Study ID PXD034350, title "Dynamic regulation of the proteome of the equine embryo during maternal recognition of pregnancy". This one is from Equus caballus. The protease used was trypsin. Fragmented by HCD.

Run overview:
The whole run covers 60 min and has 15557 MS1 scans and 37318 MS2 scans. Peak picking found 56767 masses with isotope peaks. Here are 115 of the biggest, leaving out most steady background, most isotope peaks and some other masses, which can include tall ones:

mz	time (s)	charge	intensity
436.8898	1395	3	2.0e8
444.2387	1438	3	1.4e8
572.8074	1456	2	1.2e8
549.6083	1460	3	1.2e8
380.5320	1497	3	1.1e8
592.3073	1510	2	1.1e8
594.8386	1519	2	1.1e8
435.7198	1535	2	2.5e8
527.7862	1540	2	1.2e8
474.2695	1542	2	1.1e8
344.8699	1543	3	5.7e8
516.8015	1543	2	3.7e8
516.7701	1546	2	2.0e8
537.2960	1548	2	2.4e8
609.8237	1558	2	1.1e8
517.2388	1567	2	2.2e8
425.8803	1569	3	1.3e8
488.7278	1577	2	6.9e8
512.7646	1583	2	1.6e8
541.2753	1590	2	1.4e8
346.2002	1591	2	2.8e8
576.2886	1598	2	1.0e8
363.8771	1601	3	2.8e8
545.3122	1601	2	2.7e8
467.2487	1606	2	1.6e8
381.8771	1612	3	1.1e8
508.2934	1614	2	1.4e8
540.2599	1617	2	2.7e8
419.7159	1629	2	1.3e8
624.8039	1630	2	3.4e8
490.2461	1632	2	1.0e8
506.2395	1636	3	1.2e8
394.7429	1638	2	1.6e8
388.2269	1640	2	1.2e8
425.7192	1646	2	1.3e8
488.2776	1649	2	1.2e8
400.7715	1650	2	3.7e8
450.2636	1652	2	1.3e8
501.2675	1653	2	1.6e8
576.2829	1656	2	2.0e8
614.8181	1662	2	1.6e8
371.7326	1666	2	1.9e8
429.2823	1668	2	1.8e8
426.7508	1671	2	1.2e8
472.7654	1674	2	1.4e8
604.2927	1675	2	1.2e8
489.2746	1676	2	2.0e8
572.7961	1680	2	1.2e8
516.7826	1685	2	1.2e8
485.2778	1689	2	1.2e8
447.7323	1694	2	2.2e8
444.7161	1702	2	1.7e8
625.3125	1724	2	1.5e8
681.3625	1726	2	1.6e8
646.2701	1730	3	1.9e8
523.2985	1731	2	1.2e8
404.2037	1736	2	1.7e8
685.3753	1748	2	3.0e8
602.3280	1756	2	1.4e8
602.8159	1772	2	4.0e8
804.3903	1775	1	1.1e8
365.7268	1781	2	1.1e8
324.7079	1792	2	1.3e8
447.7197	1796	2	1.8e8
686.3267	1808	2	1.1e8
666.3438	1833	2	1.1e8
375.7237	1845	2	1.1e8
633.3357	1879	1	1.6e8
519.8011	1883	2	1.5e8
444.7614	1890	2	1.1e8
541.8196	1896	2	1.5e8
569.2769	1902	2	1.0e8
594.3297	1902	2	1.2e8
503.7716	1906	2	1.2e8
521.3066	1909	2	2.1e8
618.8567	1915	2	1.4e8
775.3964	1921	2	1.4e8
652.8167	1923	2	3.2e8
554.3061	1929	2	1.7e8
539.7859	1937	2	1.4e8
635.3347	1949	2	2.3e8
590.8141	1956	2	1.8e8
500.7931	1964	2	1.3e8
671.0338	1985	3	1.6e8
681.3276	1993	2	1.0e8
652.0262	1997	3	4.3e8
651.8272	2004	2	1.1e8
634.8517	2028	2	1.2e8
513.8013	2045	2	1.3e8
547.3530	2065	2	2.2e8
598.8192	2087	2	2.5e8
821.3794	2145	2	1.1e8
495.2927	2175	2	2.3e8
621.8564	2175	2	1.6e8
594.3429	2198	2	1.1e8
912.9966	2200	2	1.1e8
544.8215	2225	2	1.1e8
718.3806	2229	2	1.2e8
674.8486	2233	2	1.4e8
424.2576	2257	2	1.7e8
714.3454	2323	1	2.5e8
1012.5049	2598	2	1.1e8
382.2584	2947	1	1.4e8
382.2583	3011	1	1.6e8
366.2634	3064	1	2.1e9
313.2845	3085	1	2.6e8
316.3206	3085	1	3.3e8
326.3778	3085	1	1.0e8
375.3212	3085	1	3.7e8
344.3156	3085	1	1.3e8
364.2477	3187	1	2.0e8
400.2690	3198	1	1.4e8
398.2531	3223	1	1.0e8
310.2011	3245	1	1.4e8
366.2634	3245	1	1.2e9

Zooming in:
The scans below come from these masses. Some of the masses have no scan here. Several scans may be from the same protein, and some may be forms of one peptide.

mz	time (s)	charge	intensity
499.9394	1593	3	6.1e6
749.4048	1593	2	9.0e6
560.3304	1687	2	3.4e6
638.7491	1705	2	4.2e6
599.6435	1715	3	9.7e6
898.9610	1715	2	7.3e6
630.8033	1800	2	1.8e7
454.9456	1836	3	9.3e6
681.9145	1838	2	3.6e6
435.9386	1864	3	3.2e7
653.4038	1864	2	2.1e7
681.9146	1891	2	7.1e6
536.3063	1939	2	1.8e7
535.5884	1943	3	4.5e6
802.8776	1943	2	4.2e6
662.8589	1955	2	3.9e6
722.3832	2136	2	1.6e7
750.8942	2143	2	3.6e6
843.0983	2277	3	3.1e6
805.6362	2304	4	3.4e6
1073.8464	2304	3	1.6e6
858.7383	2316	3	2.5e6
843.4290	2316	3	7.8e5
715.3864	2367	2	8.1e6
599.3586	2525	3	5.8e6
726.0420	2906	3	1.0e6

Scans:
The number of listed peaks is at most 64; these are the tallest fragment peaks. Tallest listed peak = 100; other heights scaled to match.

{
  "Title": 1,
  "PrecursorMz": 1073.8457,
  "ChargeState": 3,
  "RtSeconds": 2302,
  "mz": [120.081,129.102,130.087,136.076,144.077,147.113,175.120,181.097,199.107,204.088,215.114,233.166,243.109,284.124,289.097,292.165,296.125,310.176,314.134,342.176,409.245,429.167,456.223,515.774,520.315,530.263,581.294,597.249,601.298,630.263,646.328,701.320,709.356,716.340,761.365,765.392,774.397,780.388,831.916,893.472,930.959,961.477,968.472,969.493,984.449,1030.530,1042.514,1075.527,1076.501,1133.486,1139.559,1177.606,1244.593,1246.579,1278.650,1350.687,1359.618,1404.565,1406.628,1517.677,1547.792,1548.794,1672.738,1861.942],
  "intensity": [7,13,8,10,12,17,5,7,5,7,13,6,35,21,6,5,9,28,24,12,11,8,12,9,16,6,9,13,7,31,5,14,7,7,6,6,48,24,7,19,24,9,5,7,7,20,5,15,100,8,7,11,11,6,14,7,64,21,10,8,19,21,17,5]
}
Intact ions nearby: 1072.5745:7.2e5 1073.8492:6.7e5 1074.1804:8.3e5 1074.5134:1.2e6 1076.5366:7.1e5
Sequences that fit:
  LFDNRDSLDPADPTDPTATFHLAQGDVYK - 99%
From: Fatty acid synthase (FASN, F7DDN1)
Fragment assignments: y1+ 147.113 | y2+ 310.176 | y3+ 409.245 | y5+ 581.294 | y6+ 709.356 | y7+ 780.388 | y8+ 893.472 | y9+ 1030.530 | y9++ 515.774 | y10+ 1177.606 | y11+ 1278.650 | y14+ 1547.792 | y14++ 774.397 | y15++ 831.916 | y17++ 930.959 | b5+ 646.328 | b6+ 761.365 | b8+ 961.477 | b9+ 1076.501 | b11+ 1244.593 | b12+ 1359.618 | b15+ 1672.738 | y1-H2O+ 129.102 | y1-NH3+ 130.087 | y2-H2O+ 292.165 | y14-H2O++ 765.392 | a2+ 233.166 | internal PT-H2O 181.097 | internal PT 199.107 | internal DPA 284.124 | internal DPT-H2O 296.125 | internal DPT 314.134 | internal PADPTD 597.249 | immonium F 120.081 | immonium Y 136.076 | y14+ iso1 1548.794

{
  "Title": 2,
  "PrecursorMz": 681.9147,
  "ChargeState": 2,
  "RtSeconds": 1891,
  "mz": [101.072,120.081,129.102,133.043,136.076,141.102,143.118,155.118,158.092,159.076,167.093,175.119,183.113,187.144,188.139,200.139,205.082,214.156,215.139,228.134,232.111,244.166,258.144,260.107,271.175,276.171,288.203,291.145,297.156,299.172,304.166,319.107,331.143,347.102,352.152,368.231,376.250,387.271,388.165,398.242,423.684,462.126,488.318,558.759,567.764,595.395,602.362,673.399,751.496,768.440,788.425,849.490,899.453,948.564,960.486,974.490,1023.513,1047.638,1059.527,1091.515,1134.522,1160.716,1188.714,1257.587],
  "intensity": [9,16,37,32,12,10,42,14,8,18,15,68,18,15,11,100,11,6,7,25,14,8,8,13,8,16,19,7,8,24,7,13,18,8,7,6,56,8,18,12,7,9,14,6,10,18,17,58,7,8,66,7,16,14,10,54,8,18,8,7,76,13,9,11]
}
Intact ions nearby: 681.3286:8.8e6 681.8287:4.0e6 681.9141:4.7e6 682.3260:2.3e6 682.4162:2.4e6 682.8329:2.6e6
Sequences that fit:
  [+57.0215]-LQVVDRPLPIR - 70%
  other - 30%
From: Fatty acid synthase (FASN, F7DDN1), if the peptide is right
Fragment assignments: y1+ 175.119 | y2+ 288.203 | y5+ 595.395 | y6+ 751.496 | y6++ 376.250 | b2+ 299.172 | b3+ 398.242 | b6+ 768.440 | b10+ 1188.714 | y1-NH3+ 158.092 | y3-NH3+ 368.231 | y7-NH3+ 849.490 | y8-NH3+ 948.564 | y9-NH3+ 1047.638 | a1+ 143.118 | a2+ 271.175 | a10+ 1160.716 | p-NH3++ 673.399 | immonium Q 101.072

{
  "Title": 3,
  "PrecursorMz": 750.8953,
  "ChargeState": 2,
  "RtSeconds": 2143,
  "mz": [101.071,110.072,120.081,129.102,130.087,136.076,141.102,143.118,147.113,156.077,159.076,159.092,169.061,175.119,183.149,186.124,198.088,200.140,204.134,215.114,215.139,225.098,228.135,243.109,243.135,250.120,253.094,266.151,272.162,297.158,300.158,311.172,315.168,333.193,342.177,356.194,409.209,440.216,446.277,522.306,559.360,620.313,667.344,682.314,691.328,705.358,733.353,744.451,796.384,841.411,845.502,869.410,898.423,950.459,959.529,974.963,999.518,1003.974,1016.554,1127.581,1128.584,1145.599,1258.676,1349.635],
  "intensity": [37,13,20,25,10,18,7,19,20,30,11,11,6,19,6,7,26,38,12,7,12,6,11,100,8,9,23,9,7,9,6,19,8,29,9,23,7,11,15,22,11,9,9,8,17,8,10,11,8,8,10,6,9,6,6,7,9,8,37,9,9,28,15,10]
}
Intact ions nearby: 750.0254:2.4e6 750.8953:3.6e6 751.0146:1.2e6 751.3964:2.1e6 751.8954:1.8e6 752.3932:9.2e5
Sequences that fit:
  [+57.0215]-ANLEGNTGQLLWK - 65%
  other - 35%
From: Fatty acid synthase (FASN, F7DDN1), if the peptide is right
Fragment assignments: y1+ 147.113 | y2+ 333.193 | y3+ 446.277 | y4+ 559.360 | y8+ 959.529 | y9+ 1016.554 | y10+ 1145.599 | y11+ 1258.676 | b2+ 243.109 | b3+ 356.194 | y1-H2O+ 129.102 | y1-NH3+ 130.087 | y10-H2O+ 1127.581 | b2-H2O+ 225.098 | a1+ 101.071 | a2+ 215.114 | internal TG 159.076 | internal NL-CO 200.140 | internal LE-CO 215.139 | internal NL 228.135 | internal LE 243.135 | internal LEG 300.158 | immonium W 159.092 | y10-H2O+ iso1 1128.584

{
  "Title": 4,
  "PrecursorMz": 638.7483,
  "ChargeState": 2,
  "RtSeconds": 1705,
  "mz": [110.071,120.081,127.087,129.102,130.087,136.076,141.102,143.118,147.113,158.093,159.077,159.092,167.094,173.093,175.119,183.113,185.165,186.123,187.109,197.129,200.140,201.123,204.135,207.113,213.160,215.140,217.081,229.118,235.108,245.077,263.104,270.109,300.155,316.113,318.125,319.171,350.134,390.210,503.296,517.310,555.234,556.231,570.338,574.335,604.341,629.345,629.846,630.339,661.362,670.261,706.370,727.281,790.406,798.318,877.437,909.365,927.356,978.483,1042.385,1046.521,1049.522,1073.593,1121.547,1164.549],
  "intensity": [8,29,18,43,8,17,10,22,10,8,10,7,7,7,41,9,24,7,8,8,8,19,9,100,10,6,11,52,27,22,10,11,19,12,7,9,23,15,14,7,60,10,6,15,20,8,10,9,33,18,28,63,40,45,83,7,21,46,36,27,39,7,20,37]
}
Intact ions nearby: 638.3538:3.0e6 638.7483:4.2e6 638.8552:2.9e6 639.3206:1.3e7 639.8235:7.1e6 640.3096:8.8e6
Sequences that fit:
  SFDEAGN[+0.9840]GYC[+57.0215]R - 99%
From: Fatty acid synthase (FASN, F7DDN1)
Fragment assignments: y1+ 175.119 | y4+ 555.234 | y5+ 670.261 | y6+ 727.281 | y7+ 798.318 | y8+ 927.356 | y9+ 1042.385 | b2+ 235.108 | b3+ 350.134 | y1-NH3+ 158.093 | y2-NH3+ 318.125 | a2+ 207.113 | internal DEA 316.113 | immonium F 120.081 | immonium Y 136.076

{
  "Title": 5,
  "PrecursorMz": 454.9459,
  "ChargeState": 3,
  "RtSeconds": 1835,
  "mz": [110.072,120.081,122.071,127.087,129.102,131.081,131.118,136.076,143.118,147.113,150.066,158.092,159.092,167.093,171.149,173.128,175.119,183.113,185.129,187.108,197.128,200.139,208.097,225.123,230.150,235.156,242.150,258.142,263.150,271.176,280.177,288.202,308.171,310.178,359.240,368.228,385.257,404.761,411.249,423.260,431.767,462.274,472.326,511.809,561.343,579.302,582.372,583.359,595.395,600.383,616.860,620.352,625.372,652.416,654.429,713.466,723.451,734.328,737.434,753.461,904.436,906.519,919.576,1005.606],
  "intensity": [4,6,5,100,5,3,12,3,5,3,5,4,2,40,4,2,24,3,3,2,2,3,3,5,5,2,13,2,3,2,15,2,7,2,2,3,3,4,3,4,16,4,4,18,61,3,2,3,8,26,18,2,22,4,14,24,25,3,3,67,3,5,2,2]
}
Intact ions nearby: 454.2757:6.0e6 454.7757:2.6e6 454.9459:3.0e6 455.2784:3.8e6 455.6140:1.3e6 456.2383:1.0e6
Sequences that fit:
  LQVVD[+57.0215]RPLPIR - 30%
  other - 70%
From: Fatty acid synthase (FASN, F7DDN1), if the peptide is right
Fragment assignments: y1+ 175.119 | y2+ 288.202 | y3+ 385.257 | y5+ 595.395 | y7++ 462.274 | y8++ 511.809 | y9++ 561.343 | y10++ 625.372 | b2+ 242.150 | y1-NH3+ 158.092 | y2-NH3+ 271.176 | y3-NH3+ 368.228 | y7-NH3+ 906.519 | y10-NH3++ 616.860 | b2-NH3+ 225.123 | b4-NH3+ 423.260

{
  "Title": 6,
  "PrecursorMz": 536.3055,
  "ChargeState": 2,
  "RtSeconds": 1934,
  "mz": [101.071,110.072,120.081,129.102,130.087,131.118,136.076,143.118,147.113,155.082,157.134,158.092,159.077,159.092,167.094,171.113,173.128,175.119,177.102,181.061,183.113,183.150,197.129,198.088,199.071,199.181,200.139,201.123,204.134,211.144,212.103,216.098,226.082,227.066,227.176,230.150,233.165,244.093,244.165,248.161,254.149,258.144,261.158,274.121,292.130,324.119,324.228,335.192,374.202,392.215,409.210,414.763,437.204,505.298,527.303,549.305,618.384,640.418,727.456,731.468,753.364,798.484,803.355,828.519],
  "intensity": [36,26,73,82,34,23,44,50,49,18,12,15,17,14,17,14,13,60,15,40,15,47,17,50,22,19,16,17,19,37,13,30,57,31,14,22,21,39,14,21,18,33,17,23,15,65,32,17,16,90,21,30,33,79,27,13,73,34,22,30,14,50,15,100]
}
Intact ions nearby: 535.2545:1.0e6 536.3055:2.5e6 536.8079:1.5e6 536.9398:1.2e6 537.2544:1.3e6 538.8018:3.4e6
Sequences that fit:
  QDPLLIGSTK - 99%
From: Fatty acid synthase (FASN, F7DDN1)
Fragment assignments: y1+ 147.113 | y2+ 248.161 | y3+ 335.192 | y4+ 392.215 | y5+ 505.298 | y6+ 618.384 | y7+ 731.468 | y8+ 828.519 | y8++ 414.763 | b2+ 244.093 | y1-H2O+ 129.102 | y1-NH3+ 130.087 | y2-H2O+ 230.150 | y4-H2O+ 374.202 | b2-H2O+ 226.082 | b2-NH3+ 227.066 | b3-NH3+ 324.119 | b4-NH3+ 437.204 | b5-H2O+ 549.305 | a1+ 101.071 | a2+ 216.098 | p-H2O++ 527.303 | internal IG-CO 143.118 | internal IG 171.113 | internal PL-CO 183.150 | internal LL-CO 199.181 | internal PL 211.144 | internal LL 227.176 | internal IGS 258.144 | internal PLL 324.228

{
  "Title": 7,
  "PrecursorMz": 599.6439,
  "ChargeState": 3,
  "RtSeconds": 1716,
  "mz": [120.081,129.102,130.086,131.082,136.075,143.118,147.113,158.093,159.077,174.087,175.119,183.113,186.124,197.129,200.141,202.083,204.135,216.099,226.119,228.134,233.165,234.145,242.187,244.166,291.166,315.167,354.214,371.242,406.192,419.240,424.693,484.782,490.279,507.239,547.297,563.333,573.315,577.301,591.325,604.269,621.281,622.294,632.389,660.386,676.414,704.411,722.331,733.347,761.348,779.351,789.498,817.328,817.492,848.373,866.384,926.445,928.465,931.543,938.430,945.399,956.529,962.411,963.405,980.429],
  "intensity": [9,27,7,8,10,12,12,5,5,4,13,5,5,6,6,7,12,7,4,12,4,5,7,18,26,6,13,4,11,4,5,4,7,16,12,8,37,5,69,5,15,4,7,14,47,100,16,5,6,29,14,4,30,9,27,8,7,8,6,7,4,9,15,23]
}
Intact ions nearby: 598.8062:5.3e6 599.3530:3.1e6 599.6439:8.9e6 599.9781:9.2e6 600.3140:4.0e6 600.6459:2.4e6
Sequences that fit:
  RVYATILNSGTNTDGSK - 99%
From: Fatty acid synthase (FASN, F7DDN1)
Fragment assignments: y1+ 147.113 | y2+ 234.145 | y3+ 291.166 | y4+ 406.192 | y5+ 507.239 | y6+ 621.281 | y7+ 722.331 | y8+ 779.351 | y9+ 866.384 | y10+ 980.429 | b3+ 419.240 | b4+ 490.279 | b5+ 591.325 | b6+ 704.411 | b7+ 817.492 | b8+ 931.543 | y1-H2O+ 129.102 | y1-NH3+ 130.086 | y8-H2O+ 761.348 | y9-H2O+ 848.373 | y9-H2O++ 424.693 | y10-H2O+ 962.411 | y10-NH3+ 963.405 | b2-NH3++ 120.081 | b5-H2O+ 573.315 | a5+ 563.333 | a6+ 676.414 | a7+ 789.498 | internal GT-CO 131.082 | internal GT 159.077 | internal NS-CO 174.087 | internal LN-CO 200.141 | internal NS 202.083 | internal TN 216.099 | internal LN 228.134 | internal LNS 315.167 | immonium Y 136.075

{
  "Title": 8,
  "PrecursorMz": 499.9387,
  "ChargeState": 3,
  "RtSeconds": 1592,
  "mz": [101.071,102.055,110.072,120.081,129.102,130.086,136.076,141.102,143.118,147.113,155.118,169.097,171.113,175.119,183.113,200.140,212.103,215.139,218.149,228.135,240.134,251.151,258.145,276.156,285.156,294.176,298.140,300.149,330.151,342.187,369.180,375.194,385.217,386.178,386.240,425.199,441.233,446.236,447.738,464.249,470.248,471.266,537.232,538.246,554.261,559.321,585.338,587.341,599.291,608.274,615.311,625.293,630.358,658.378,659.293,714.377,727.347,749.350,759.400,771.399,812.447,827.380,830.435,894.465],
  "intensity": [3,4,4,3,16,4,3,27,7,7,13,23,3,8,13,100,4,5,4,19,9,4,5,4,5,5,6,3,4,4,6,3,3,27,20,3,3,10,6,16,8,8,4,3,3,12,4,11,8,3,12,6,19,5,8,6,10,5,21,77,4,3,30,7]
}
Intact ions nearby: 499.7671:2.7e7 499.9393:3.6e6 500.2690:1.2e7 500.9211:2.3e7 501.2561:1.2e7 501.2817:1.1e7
Sequences that fit:
  [+57.0215]-RQQEQLAPTLEK - 35%
  other - 65%
From: Fatty acid synthase (FASN, F7DDN1), if the peptide is right
Fragment assignments: y1+ 147.113 | y2+ 276.156 | y5+ 587.341 | y5++ 294.176 | y6+ 658.378 | b2+ 342.187 | b3+ 470.248 | b4+ 599.291 | b4++ 300.149 | b5+ 727.347 | y1-H2O+ 129.102 | y1-NH3+ 130.086 | y2-H2O+ 258.145 | immonium Q 101.071 | immonium E 102.055

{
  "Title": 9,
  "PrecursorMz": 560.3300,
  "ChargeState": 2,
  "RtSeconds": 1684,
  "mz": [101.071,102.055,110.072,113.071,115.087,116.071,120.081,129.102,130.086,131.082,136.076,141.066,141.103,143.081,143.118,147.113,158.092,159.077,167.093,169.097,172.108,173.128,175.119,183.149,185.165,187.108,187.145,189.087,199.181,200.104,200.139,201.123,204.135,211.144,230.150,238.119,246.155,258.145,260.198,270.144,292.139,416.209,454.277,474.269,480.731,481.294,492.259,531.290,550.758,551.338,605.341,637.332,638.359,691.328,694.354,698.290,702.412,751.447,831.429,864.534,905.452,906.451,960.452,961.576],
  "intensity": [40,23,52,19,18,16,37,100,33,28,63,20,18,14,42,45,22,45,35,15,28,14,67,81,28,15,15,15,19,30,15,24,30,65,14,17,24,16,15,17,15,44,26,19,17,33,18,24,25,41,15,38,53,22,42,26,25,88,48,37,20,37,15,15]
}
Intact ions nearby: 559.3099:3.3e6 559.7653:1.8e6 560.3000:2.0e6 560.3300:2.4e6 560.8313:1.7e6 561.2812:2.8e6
Sequences that fit:
  GTPLISPH[+57.0215]IK - 90%
From: Fatty acid synthase (FASN, F7DDN1)
Fragment assignments: y1+ 147.113 | y2+ 260.198 | y3+ 454.277 | y4+ 551.338 | y5+ 638.359 | y6+ 751.447 | y7+ 864.534 | y8+ 961.576 | y8++ 481.294 | b2+ 159.077 | y1-H2O+ 129.102 | y1-NH3+ 130.086 | b2-H2O+ 141.066 | b3-H2O+ 238.119 | a2+ 131.082 | internal ISPH[+57.0215] 492.259 | immonium H 110.072

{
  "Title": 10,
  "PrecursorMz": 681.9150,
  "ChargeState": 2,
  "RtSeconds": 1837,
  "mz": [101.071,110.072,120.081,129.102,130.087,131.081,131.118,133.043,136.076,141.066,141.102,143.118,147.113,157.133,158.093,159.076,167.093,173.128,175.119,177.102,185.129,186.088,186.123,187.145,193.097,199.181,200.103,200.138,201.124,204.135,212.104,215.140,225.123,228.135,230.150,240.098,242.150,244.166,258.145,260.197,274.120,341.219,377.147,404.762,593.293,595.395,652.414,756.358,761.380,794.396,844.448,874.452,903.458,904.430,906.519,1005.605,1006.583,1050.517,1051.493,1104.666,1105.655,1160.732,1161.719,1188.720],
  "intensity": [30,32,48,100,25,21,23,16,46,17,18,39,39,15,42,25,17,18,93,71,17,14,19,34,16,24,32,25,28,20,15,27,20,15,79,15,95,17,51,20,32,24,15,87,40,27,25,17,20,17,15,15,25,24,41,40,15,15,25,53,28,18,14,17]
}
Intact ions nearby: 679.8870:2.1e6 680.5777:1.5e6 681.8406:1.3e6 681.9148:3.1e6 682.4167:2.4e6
Sequences that fit: not identified

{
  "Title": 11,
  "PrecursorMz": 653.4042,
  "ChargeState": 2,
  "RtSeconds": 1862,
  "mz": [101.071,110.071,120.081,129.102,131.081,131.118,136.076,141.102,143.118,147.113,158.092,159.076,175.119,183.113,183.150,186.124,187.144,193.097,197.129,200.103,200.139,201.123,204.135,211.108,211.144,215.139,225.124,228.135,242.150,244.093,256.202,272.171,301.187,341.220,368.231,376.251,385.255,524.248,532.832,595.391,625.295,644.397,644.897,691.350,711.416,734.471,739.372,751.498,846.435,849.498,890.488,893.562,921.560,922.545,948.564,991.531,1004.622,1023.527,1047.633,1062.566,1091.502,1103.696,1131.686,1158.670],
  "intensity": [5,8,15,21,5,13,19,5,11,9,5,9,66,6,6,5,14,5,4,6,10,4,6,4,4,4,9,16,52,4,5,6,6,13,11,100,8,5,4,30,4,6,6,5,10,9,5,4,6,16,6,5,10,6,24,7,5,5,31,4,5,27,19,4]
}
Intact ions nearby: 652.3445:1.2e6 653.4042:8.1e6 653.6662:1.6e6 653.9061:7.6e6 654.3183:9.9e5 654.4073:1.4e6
Sequences that fit:
  LQVVDRPLPIR - 99%
From: Fatty acid synthase (FASN, F7DDN1)
Fragment assignments: y1+ 175.119 | y3+ 385.255 | y5+ 595.391 | y6+ 751.498 | y6++ 376.251 | y9++ 532.832 | b2+ 242.150 | b3+ 341.220 | b6+ 711.416 | b8+ 921.560 | b10+ 1131.686 | y1-NH3+ 158.092 | y3-NH3+ 368.231 | y6-NH3+ 734.471 | y7-NH3+ 849.498 | y8-NH3+ 948.564 | y9-NH3+ 1047.633 | b2-NH3+ 225.124 | a8+ 893.562 | a10+ 1103.696 | p-H2O++ 644.397 | p-NH3++ 644.897 | internal PL-CO 183.150 | internal QV-CO 200.139 | internal PL 211.144 | internal QV 228.135 | immonium Q 101.071

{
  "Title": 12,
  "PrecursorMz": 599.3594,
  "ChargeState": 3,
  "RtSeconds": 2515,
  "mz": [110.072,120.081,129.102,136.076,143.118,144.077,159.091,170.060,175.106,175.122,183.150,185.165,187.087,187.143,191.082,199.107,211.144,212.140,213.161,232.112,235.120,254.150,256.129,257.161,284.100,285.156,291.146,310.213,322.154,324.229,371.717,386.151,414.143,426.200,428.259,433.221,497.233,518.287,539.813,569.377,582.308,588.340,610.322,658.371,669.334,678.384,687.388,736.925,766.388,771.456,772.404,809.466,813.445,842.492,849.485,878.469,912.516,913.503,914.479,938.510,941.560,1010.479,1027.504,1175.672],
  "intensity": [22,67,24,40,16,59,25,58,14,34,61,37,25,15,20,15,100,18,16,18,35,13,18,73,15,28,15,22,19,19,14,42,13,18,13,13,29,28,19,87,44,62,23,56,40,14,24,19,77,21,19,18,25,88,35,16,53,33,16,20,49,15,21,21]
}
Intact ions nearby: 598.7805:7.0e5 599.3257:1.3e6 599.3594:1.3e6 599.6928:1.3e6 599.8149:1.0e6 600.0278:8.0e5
Sequences that fit:
  LPLVPTPHVALPC[+57.0215]LLR - 99%
From: Fatty acid synthase (FASN, F7DDN1)
Fragment assignments: y1+ 175.122 | y5+ 658.371 | y6+ 771.456 | y7+ 842.492 | y8+ 941.560 | y9++ 539.813 | y10+ 1175.672 | y10++ 588.340 | y12++ 687.388 | y13++ 736.925 | b2+ 211.144 | b3+ 324.229 | b8++ 428.259 | y12-H2O++ 678.384 | a2+ 183.150 | internal PLV 310.213 | internal PTPH 433.221 | immonium H 110.072

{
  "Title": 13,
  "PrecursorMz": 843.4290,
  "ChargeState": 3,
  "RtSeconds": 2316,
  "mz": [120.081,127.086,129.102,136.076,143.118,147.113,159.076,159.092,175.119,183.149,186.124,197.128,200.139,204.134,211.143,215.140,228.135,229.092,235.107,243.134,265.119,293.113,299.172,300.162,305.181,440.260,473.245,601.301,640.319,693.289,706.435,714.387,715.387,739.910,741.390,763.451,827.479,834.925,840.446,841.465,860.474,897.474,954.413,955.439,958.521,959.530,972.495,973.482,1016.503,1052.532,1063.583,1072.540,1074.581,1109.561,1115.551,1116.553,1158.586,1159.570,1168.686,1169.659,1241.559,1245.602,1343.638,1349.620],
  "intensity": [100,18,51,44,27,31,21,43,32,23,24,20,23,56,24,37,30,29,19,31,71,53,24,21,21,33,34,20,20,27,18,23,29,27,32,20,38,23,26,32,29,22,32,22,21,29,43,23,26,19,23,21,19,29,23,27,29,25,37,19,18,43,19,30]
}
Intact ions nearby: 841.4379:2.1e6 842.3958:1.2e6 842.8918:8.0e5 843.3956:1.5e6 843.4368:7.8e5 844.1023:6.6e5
Sequences that fit:
  GGNVGINSFGFGGSN[+0.9840]VHVILQPNSR - 40%
  GGNVGIN[+0.9840]SFGFGGSNVHVILQPNSR - 35%
  GGNVGINSFGFGGSNVHVILQPNSR selected as M+1 - 10%
  other - 15%
From: Fatty acid synthase (FASN, F7DDN1), if the peptide is right
Fragment assignments for the leading candidate: y1+ 175.119 | y4+ 473.245 | y5+ 601.301 | y6+ 714.387 | y7+ 827.479 | y9+ 1063.583 | y20++ 1072.540 | b3+ 229.092 | immonium F 120.081

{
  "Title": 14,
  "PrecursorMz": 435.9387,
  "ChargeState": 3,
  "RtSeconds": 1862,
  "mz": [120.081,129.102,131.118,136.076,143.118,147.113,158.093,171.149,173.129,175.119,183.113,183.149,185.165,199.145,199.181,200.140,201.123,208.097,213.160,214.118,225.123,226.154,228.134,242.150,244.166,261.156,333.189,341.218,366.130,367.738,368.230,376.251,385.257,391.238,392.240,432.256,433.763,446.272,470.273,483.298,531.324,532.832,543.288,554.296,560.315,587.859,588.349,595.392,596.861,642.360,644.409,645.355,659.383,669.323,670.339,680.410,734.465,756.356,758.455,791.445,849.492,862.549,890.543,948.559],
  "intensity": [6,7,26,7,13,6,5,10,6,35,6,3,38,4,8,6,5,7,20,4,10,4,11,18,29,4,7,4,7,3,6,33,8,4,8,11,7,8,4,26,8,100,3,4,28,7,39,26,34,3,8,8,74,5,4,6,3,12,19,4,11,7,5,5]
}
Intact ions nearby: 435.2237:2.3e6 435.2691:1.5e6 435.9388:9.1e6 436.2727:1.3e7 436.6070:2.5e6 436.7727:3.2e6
Same neutral mass as scan 11, in a different charge state and at about the same time. Recurring here: scan 11's b2+, b3+, y1+, y3+, y5+, y6++ and y9++.
Sequences that fit:
  LQVVDRPLPIR - 99%
From: Fatty acid synthase (FASN, F7DDN1)
Fragment assignments: y1+ 175.119 | y3+ 385.257 | y5+ 595.392 | y6++ 376.251 | y7++ 433.763 | y8++ 483.298 | y9++ 532.832 | y10++ 596.861 | b2+ 242.150 | b3+ 341.218 | y1-NH3+ 158.093 | y3-NH3+ 368.230 | y6-NH3+ 734.465 | y6-NH3++ 367.738 | y7-NH3+ 849.492 | y8-NH3+ 948.559 | y10-H2O++ 587.859 | y10-NH3++ 588.349 | b2-NH3+ 225.123 | b7-NH3+ 791.445 | internal VV-CO 171.149 | internal VV 199.145 | internal QV-CO 200.140 | internal QV 228.134 | internal VVDR 470.273

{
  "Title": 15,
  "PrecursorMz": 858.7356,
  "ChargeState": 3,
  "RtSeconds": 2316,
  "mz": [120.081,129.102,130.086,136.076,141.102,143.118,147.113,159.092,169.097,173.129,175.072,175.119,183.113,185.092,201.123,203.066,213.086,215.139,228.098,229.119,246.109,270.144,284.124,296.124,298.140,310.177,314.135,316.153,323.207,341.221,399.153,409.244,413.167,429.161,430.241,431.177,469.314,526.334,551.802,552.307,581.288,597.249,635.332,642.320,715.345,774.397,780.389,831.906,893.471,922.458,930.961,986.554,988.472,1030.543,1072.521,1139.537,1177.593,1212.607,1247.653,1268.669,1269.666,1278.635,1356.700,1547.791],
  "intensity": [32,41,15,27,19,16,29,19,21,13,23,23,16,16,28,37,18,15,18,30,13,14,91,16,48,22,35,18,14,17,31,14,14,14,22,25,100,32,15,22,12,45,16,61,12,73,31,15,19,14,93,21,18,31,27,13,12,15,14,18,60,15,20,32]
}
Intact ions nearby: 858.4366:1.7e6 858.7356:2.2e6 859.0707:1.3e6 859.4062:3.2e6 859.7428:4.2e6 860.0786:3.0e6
Compared with scan 1, the neutral mass is about 645.33 Da lighter. Shared peaks include scan 1's y8+, y9+, y10+, y11+, y14+, y14++, y15++ and y17++. Shifted by that mass: that scan's b8+ to 316.153 (b3+ here), b9+ to 431.177 (b4+ here).
Sequences that fit:
  DSLDPADPTDPTATFHLAQGDVYK - 99%
From: Fatty acid synthase (FASN, F7DDN1)
Fragment assignments: y1+ 147.113 | y2+ 310.177 | y3+ 409.244 | y5+ 581.288 | y7+ 780.389 | y8+ 893.471 | y9+ 1030.543 | y10+ 1177.593 | y11+ 1278.635 | y14+ 1547.791 | y14++ 774.397 | y15++ 831.906 | y17++ 930.961 | y18++ 988.472 | y20++ 1072.521 | b2+ 203.066 | b3+ 316.153 | b4+ 431.177 | y1-H2O+ 129.102 | y1-NH3+ 130.086 | b3-H2O+ 298.140 | b4-H2O+ 413.167 | a2+ 175.072 | internal PA-CO 141.102 | internal PA 169.097 | internal SL-CO 173.129 | internal SL-H2O 183.113 | internal DP-CO 185.092 | internal SL 201.123 | internal DP 213.086 | internal LD 229.119 | internal PTA 270.144 | internal DPA 284.124 | internal DPT-H2O 296.124 | internal DPT 314.135 | internal DPAD 399.153 | internal DPTD 429.161 | internal PADPTD 597.249 | immonium F 120.081 | immonium Y 136.076

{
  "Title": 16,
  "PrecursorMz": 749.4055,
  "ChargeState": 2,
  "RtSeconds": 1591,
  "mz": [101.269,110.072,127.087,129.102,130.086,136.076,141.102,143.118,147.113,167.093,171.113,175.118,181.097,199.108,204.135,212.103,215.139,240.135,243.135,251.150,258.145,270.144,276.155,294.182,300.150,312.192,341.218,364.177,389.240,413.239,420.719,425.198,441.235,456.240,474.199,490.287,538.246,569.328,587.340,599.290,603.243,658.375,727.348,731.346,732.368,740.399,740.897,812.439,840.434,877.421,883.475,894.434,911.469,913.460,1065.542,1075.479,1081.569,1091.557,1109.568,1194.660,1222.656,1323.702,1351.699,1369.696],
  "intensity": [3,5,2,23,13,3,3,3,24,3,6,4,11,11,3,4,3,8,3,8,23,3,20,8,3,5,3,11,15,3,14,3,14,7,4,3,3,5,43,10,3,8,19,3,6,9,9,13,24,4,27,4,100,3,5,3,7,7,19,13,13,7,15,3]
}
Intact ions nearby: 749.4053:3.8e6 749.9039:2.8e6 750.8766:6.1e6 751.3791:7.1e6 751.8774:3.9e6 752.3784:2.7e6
Sequences that fit:
  RQQE[+57.0215]QLAPTLEK - 45%
  [+57.0215]-RQQEQLAPTLEK - 20%
  other - 35%
From: Fatty acid synthase (FASN, F7DDN1), if the peptide is right
Fragment assignments for the leading candidate: y1+ 147.113 | y2+ 276.155 | y3+ 389.240 | y4+ 490.287 | y5+ 587.340 | y6+ 658.375 | b4+ 599.290 | b5+ 727.348 | b6+ 840.434 | b6++ 420.719 | b7+ 911.469 | b7++ 456.240 | b9+ 1109.568 | b10+ 1222.656 | b11+ 1351.699 | y1-H2O+ 129.102 | y1-NH3+ 130.086 | y2-H2O+ 258.145 | y5-H2O+ 569.328 | y11-H2O+ 1323.702 | b7-NH3+ 894.434 | b9-H2O+ 1091.557 | a6+ 812.439 | a7+ 883.475 | a9+ 1081.569 | a10+ 1194.660 | p-H2O++ 740.399 | p-NH3++ 740.897 | internal PT-CO 171.113 | internal PT-H2O 181.097 | internal PT 199.108 | internal TL 215.139 | internal LE 243.135 | internal APT 270.144 | internal PTL-H2O 294.182 | internal PTL 312.192 | internal PTLE 441.235

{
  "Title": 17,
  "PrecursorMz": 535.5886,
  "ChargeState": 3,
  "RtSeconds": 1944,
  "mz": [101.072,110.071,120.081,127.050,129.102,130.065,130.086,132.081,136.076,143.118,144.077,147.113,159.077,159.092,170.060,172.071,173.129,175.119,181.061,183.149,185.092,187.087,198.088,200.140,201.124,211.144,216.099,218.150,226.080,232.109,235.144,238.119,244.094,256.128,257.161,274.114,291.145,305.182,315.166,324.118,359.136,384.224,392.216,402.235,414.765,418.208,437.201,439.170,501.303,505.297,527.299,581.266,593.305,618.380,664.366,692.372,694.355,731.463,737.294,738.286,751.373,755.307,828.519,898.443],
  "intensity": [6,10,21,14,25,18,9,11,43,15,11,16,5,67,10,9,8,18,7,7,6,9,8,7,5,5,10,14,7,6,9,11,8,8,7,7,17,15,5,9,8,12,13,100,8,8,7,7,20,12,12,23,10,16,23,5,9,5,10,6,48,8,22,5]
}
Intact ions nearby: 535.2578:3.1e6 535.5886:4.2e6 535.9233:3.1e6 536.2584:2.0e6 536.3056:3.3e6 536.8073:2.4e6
Sequences that fit:
  WDHSQTWYVPSAK - 99%
From: Fatty acid synthase (FASN, F7DDN1)
Fragment assignments: y1+ 147.113 | y2+ 218.150 | y3+ 305.182 | y4+ 402.235 | y5+ 501.303 | y6+ 664.366 | b3+ 439.170 | b6+ 755.307 | y1-H2O+ 129.102 | y1-NH3+ 130.086 | y2-H2O+ 200.140 | y2-NH3+ 201.124 | y4-H2O+ 384.224 | b6-H2O+ 737.294 | b6-NH3+ 738.286 | internal SA 159.077 | internal PS 185.092 | internal SQ-H2O 198.088 | internal SQ 216.099 | internal PSA-H2O 238.119 | internal PSA 256.128 | immonium Q 101.072 | immonium H 110.071 | immonium Y 136.076 | immonium W 159.092
Further peaks fit a co-eluting peptide: QDPLLIGSTK [z=2] - b2+ 244.094 | y4+ 392.216 | y5+ 505.297 | y6+ 618.380 | y7+ 731.463 | y8+ 828.519

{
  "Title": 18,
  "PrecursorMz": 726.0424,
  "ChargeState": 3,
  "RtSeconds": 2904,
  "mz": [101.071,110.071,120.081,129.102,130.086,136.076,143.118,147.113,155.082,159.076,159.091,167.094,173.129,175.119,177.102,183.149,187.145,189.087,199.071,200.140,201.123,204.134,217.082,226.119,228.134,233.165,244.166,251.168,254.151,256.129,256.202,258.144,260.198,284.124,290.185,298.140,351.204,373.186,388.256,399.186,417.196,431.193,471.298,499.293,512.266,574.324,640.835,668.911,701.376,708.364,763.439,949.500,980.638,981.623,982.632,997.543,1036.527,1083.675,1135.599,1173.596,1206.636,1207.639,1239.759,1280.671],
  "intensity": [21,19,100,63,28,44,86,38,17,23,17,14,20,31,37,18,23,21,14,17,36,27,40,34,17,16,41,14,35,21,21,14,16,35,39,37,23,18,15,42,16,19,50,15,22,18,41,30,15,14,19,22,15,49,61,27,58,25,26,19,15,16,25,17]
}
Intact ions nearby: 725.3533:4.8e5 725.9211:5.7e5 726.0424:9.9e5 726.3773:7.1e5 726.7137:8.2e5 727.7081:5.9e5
Sequences that fit:
  DTVTISGPQAAVSE[+57.0215]FVEQLK - 55%
  DTVTISGPQAAVSEFVE[+57.0215]QLK - 20%
  other - 25%
From: Fatty acid synthase (FASN, F7DDN1), if the peptide is right
Fragment assignments for the leading candidate: y1+ 147.113 | y2+ 260.198 | y3+ 388.256 | y6+ 763.439 | y7+ 949.500 | y8+ 1036.527 | y9+ 1135.599 | y10+ 1206.636 | b2+ 217.082 | b4+ 417.196 | y1-H2O+ 129.102 | y1-NH3+ 130.086 | y4-H2O+ 499.293 | b2-H2O+ 199.071 | b3-H2O+ 298.140 | b4-H2O+ 399.186 | b5-H2O+ 512.266 | a2+ 189.087 | internal ISG 258.144 | immonium Q 101.071 | immonium F 120.081 | y10+ iso1 1207.639

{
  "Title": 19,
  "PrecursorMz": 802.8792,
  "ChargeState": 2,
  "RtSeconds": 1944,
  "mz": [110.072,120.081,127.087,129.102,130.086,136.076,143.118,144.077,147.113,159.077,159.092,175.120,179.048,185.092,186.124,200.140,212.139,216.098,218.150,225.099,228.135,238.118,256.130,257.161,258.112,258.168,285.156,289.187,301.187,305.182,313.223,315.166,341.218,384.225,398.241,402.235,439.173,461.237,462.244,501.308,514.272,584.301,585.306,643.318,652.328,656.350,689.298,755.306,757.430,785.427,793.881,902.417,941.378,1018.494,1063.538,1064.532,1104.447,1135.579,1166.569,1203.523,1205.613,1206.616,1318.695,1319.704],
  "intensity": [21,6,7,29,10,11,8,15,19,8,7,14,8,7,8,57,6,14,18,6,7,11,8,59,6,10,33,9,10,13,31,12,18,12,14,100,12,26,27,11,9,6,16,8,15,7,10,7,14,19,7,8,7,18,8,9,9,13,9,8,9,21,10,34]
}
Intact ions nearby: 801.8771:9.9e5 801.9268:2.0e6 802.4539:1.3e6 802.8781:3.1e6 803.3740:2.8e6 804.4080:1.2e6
Same neutral mass as scan 17, at another charge and at about the same time. Shared peaks include that scan's b3+, b6+, y1+, y2+, y3+, y4+ and y5+.
Sequences that fit:
  WDHSQTWYVPSAK - 99%
From: Fatty acid synthase (FASN, F7DDN1)
Fragment assignments: y1+ 147.113 | y2+ 218.150 | y3+ 305.182 | y4+ 402.235 | y5+ 501.308 | y10+ 1166.569 | y11++ 652.328 | b3+ 439.173 | b6+ 755.306 | b7+ 941.378 | b8+ 1104.447 | b9+ 1203.523 | y1-H2O+ 129.102 | y1-NH3+ 130.086 | y2-H2O+ 200.140 | y4-H2O+ 384.225 | y11-H2O++ 643.318 | p-H2O++ 793.881 | internal PSA-H2O 238.118 | internal PSA 256.130 | immonium H 110.072 | immonium Y 136.076 | immonium W 159.092

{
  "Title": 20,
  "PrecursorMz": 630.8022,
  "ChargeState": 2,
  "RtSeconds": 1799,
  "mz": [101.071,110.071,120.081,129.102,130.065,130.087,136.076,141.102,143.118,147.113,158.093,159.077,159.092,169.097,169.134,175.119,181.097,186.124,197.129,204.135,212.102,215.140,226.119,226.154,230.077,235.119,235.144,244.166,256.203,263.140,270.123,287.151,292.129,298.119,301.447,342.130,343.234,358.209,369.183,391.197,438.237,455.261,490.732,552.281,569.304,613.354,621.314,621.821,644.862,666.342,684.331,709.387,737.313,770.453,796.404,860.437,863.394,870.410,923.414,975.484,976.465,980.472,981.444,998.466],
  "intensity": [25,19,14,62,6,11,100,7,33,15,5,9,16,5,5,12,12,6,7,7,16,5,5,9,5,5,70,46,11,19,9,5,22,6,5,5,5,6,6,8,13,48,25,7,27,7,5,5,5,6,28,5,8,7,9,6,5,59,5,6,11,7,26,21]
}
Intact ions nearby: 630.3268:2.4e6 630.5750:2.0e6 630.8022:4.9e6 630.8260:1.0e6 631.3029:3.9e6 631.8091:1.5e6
Sequences that fit:
  VYQWDNPNPK - 99%
From: Fatty acid synthase (FASN, F7DDN1)
Fragment assignments: y1+ 147.113 | y2+ 244.166 | y3+ 358.209 | y4+ 455.261 | y5+ 569.304 | y6+ 684.331 | y7+ 870.410 | y8+ 998.466 | b2+ 263.140 | b3+ 391.197 | y1-H2O+ 129.102 | y1-NH3+ 130.087 | y2-H2O+ 226.154 | y4-NH3+ 438.237 | y5-NH3+ 552.281 | y8-NH3+ 981.444 | y8-H2O++ 490.732 | a2+ 235.144 | internal NP 212.102 | internal DN 230.077 | internal YQ 292.129 | immonium Q 101.071 | immonium Y 136.076 | immonium W 159.092

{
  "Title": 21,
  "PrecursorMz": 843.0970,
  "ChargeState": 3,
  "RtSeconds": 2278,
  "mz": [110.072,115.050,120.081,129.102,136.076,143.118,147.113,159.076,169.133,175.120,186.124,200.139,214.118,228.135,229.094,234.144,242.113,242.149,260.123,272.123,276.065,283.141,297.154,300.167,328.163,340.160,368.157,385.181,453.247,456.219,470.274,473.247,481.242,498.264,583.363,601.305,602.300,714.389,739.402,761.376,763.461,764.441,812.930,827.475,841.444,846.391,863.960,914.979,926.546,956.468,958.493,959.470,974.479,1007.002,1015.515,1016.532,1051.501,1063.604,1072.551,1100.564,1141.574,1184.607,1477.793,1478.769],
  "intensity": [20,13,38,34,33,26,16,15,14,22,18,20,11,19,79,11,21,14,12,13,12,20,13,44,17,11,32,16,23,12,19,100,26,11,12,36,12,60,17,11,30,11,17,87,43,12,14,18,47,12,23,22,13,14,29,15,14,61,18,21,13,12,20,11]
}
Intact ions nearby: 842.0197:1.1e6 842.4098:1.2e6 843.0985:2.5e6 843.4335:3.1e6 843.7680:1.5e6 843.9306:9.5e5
Sequences that fit:
  GGNVGINSFGFGGSNVHVILQPNSR - 99%
From: Fatty acid synthase (FASN, F7DDN1)
Fragment assignments: y1+ 175.120 | y4+ 473.247 | y5+ 601.305 | y6+ 714.389 | y7+ 827.475 | y8+ 926.546 | y9+ 1063.604 | y14+ 1477.793 | y14++ 739.402 | y15++ 812.930 | y16++ 841.444 | y17++ 914.979 | y18++ 958.493 | y19++ 1015.515 | y21++ 1100.564 | b2+ 115.050 | b3+ 229.094 | b4+ 328.163 | b5+ 385.181 | b6+ 498.264 | y4-NH3+ 456.219 | y19-NH3++ 1007.002 | b5-NH3+ 368.157 | b6-NH3+ 481.242 | a4+ 300.167 | a6+ 470.274 | internal NV-CO 186.124 | internal IN-CO 200.139 | internal NV 214.118 | internal IN 228.135 | internal LQ 242.149 | internal QPN 340.160 | internal LQPN 453.247 | immonium H 110.072 | immonium F 120.081

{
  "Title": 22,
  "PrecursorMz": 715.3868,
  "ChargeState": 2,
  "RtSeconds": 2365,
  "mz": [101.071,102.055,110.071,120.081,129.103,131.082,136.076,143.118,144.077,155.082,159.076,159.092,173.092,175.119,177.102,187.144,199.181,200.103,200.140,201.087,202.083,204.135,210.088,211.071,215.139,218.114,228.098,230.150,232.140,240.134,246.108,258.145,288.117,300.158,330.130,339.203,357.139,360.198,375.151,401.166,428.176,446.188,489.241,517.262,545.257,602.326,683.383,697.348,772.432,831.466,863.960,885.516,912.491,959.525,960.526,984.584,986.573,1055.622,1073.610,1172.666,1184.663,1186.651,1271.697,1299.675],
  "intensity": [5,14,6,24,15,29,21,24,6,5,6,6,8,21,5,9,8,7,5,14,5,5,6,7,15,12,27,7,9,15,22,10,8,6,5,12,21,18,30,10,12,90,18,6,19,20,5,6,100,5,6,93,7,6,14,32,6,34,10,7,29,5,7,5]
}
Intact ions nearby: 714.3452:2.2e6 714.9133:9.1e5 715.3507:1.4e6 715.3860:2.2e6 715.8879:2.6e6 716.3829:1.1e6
Sequences that fit:
  [+57.0215]-TSEAVLGLLEQGR - 85%
  other - 15%
From: Fatty acid synthase (FASN, F7DDN1)
Fragment assignments: y1+ 175.119 | y2+ 232.140 | y3+ 360.198 | y4+ 489.241 | y5+ 602.326 | y7+ 772.432 | y8+ 885.516 | y9+ 984.584 | y10+ 1055.622 | y11+ 1184.663 | y12+ 1271.697 | b1+ 159.076 | b2+ 246.108 | b3+ 375.151 | b4+ 446.188 | b5+ 545.257 | b2-H2O+ 228.098 | b3-H2O+ 357.139 | b4-H2O+ 428.176 | b7-H2O+ 697.348 | a1+ 131.082 | a2+ 218.114 | a5+ 517.262 | internal EA-CO 173.092 | internal EA 201.087 | internal SEA 288.117 | internal EAV 300.158 | immonium Q 101.071 | immonium E 102.055

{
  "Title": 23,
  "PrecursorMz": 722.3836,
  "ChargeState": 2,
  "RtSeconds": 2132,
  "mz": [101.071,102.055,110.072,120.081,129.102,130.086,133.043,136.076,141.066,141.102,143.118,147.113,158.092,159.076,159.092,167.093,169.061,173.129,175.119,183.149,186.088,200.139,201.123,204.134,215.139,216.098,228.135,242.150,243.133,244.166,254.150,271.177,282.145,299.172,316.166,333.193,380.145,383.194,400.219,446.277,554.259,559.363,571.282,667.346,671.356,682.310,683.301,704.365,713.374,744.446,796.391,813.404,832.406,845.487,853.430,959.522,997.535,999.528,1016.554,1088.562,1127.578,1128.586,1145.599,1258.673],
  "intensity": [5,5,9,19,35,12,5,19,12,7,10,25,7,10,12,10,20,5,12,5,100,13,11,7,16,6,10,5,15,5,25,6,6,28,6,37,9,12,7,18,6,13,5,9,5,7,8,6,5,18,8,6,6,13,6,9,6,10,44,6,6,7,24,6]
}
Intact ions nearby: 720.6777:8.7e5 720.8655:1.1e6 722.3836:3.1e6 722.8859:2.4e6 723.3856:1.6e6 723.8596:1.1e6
Sequences that fit:
  ANLEGNTGQLLWK - 99%
From: Fatty acid synthase (FASN, F7DDN1)
Fragment assignments: y1+ 147.113 | y2+ 333.193 | y3+ 446.277 | y4+ 559.363 | y6+ 744.446 | y7+ 845.487 | y8+ 959.522 | y9+ 1016.554 | y10+ 1145.599 | y11+ 1258.673 | b2+ 186.088 | b3+ 299.172 | y1-H2O+ 129.102 | y1-NH3+ 130.086 | y2-NH3+ 316.166 | y9-NH3+ 999.528 | y10-H2O+ 1127.578 | b2-NH3+ 169.061 | b3-NH3+ 282.145 | b7-H2O+ 682.310 | b7-NH3+ 683.301 | a2+ 158.092 | a3+ 271.177 | p-H2O++ 713.374 | internal TG-H2O 141.066 | internal TG 159.076 | internal NL-CO 200.139 | internal LE-CO 215.139 | internal NT 216.098 | internal NL 228.135 | internal QL 242.150 | internal LE 243.133 | internal TGQL 400.219 | immonium Q 101.071 | immonium E 102.055 | immonium W 159.092 | y10-H2O+ iso1 1128.586

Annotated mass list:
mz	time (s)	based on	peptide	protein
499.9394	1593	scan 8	[+57.0215]-RQQEQLAPTLEK (only a guess)	FASN, if the peptide is right
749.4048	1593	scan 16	RQQE[+57.0215]QLAPTLEK (only a guess)	FASN, if the peptide is right
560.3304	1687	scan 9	GTPLISPH[+57.0215]IK	FASN
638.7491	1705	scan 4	SFDEAGN[+0.9840]GYC[+57.0215]R	FASN
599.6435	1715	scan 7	RVYATILNSGTNTDGSK	FASN
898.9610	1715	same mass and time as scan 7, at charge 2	RVYATILNSGTNTDGSK	FASN
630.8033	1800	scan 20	VYQWDNPNPK	FASN
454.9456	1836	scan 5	LQVVD[+57.0215]RPLPIR (only a guess)	FASN, if the peptide is right
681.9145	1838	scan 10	unassigned	-
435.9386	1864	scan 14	LQVVDRPLPIR	FASN
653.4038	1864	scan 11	LQVVDRPLPIR	FASN
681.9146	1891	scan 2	[+57.0215]-LQVVDRPLPIR (uncertain)	FASN, if the peptide is right
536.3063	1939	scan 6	QDPLLIGSTK	FASN
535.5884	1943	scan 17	WDHSQTWYVPSAK	FASN
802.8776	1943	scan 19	WDHSQTWYVPSAK	FASN
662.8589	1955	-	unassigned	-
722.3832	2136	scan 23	ANLEGNTGQLLWK	FASN
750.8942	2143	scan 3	[+57.0215]-ANLEGNTGQLLWK (uncertain)	FASN, if the peptide is right
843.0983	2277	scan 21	GGNVGINSFGFGGSNVHVILQPNSR	FASN
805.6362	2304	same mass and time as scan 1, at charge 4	LFDNRDSLDPADPTDPTATFHLAQGDVYK	FASN
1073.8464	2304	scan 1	LFDNRDSLDPADPTDPTATFHLAQGDVYK	FASN
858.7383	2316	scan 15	DSLDPADPTDPTATFHLAQGDVYK	FASN
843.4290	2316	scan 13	GGNVGINSFGFGGSN[+0.9840]VHVILQPNSR (only a guess)	FASN, if the peptide is right
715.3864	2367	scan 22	[+57.0215]-TSEAVLGLLEQGR	FASN
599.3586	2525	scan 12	LPLVPTPHVALPC[+57.0215]LLR	FASN
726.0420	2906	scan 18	DTVTISGPQAAVSE[+57.0215]FVEQLK (uncertain)	FASN, if the peptide is right

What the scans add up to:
- Scans 1, 4, 6, 7, 9, 11, 12, 14, 15, 17, 19, 20, 21, 22 and 23: 13 peptides of Fatty acid synthase (FASN, F7DDN1). These scans cover residues 292-302, 319-335, 395-404, 452-503, 508-520, 904-926, 1036-1074 and 1093-1105 of its 2594 residues. Scans 2, 3, 5, 8, 13, 16 and 18 may belong here too.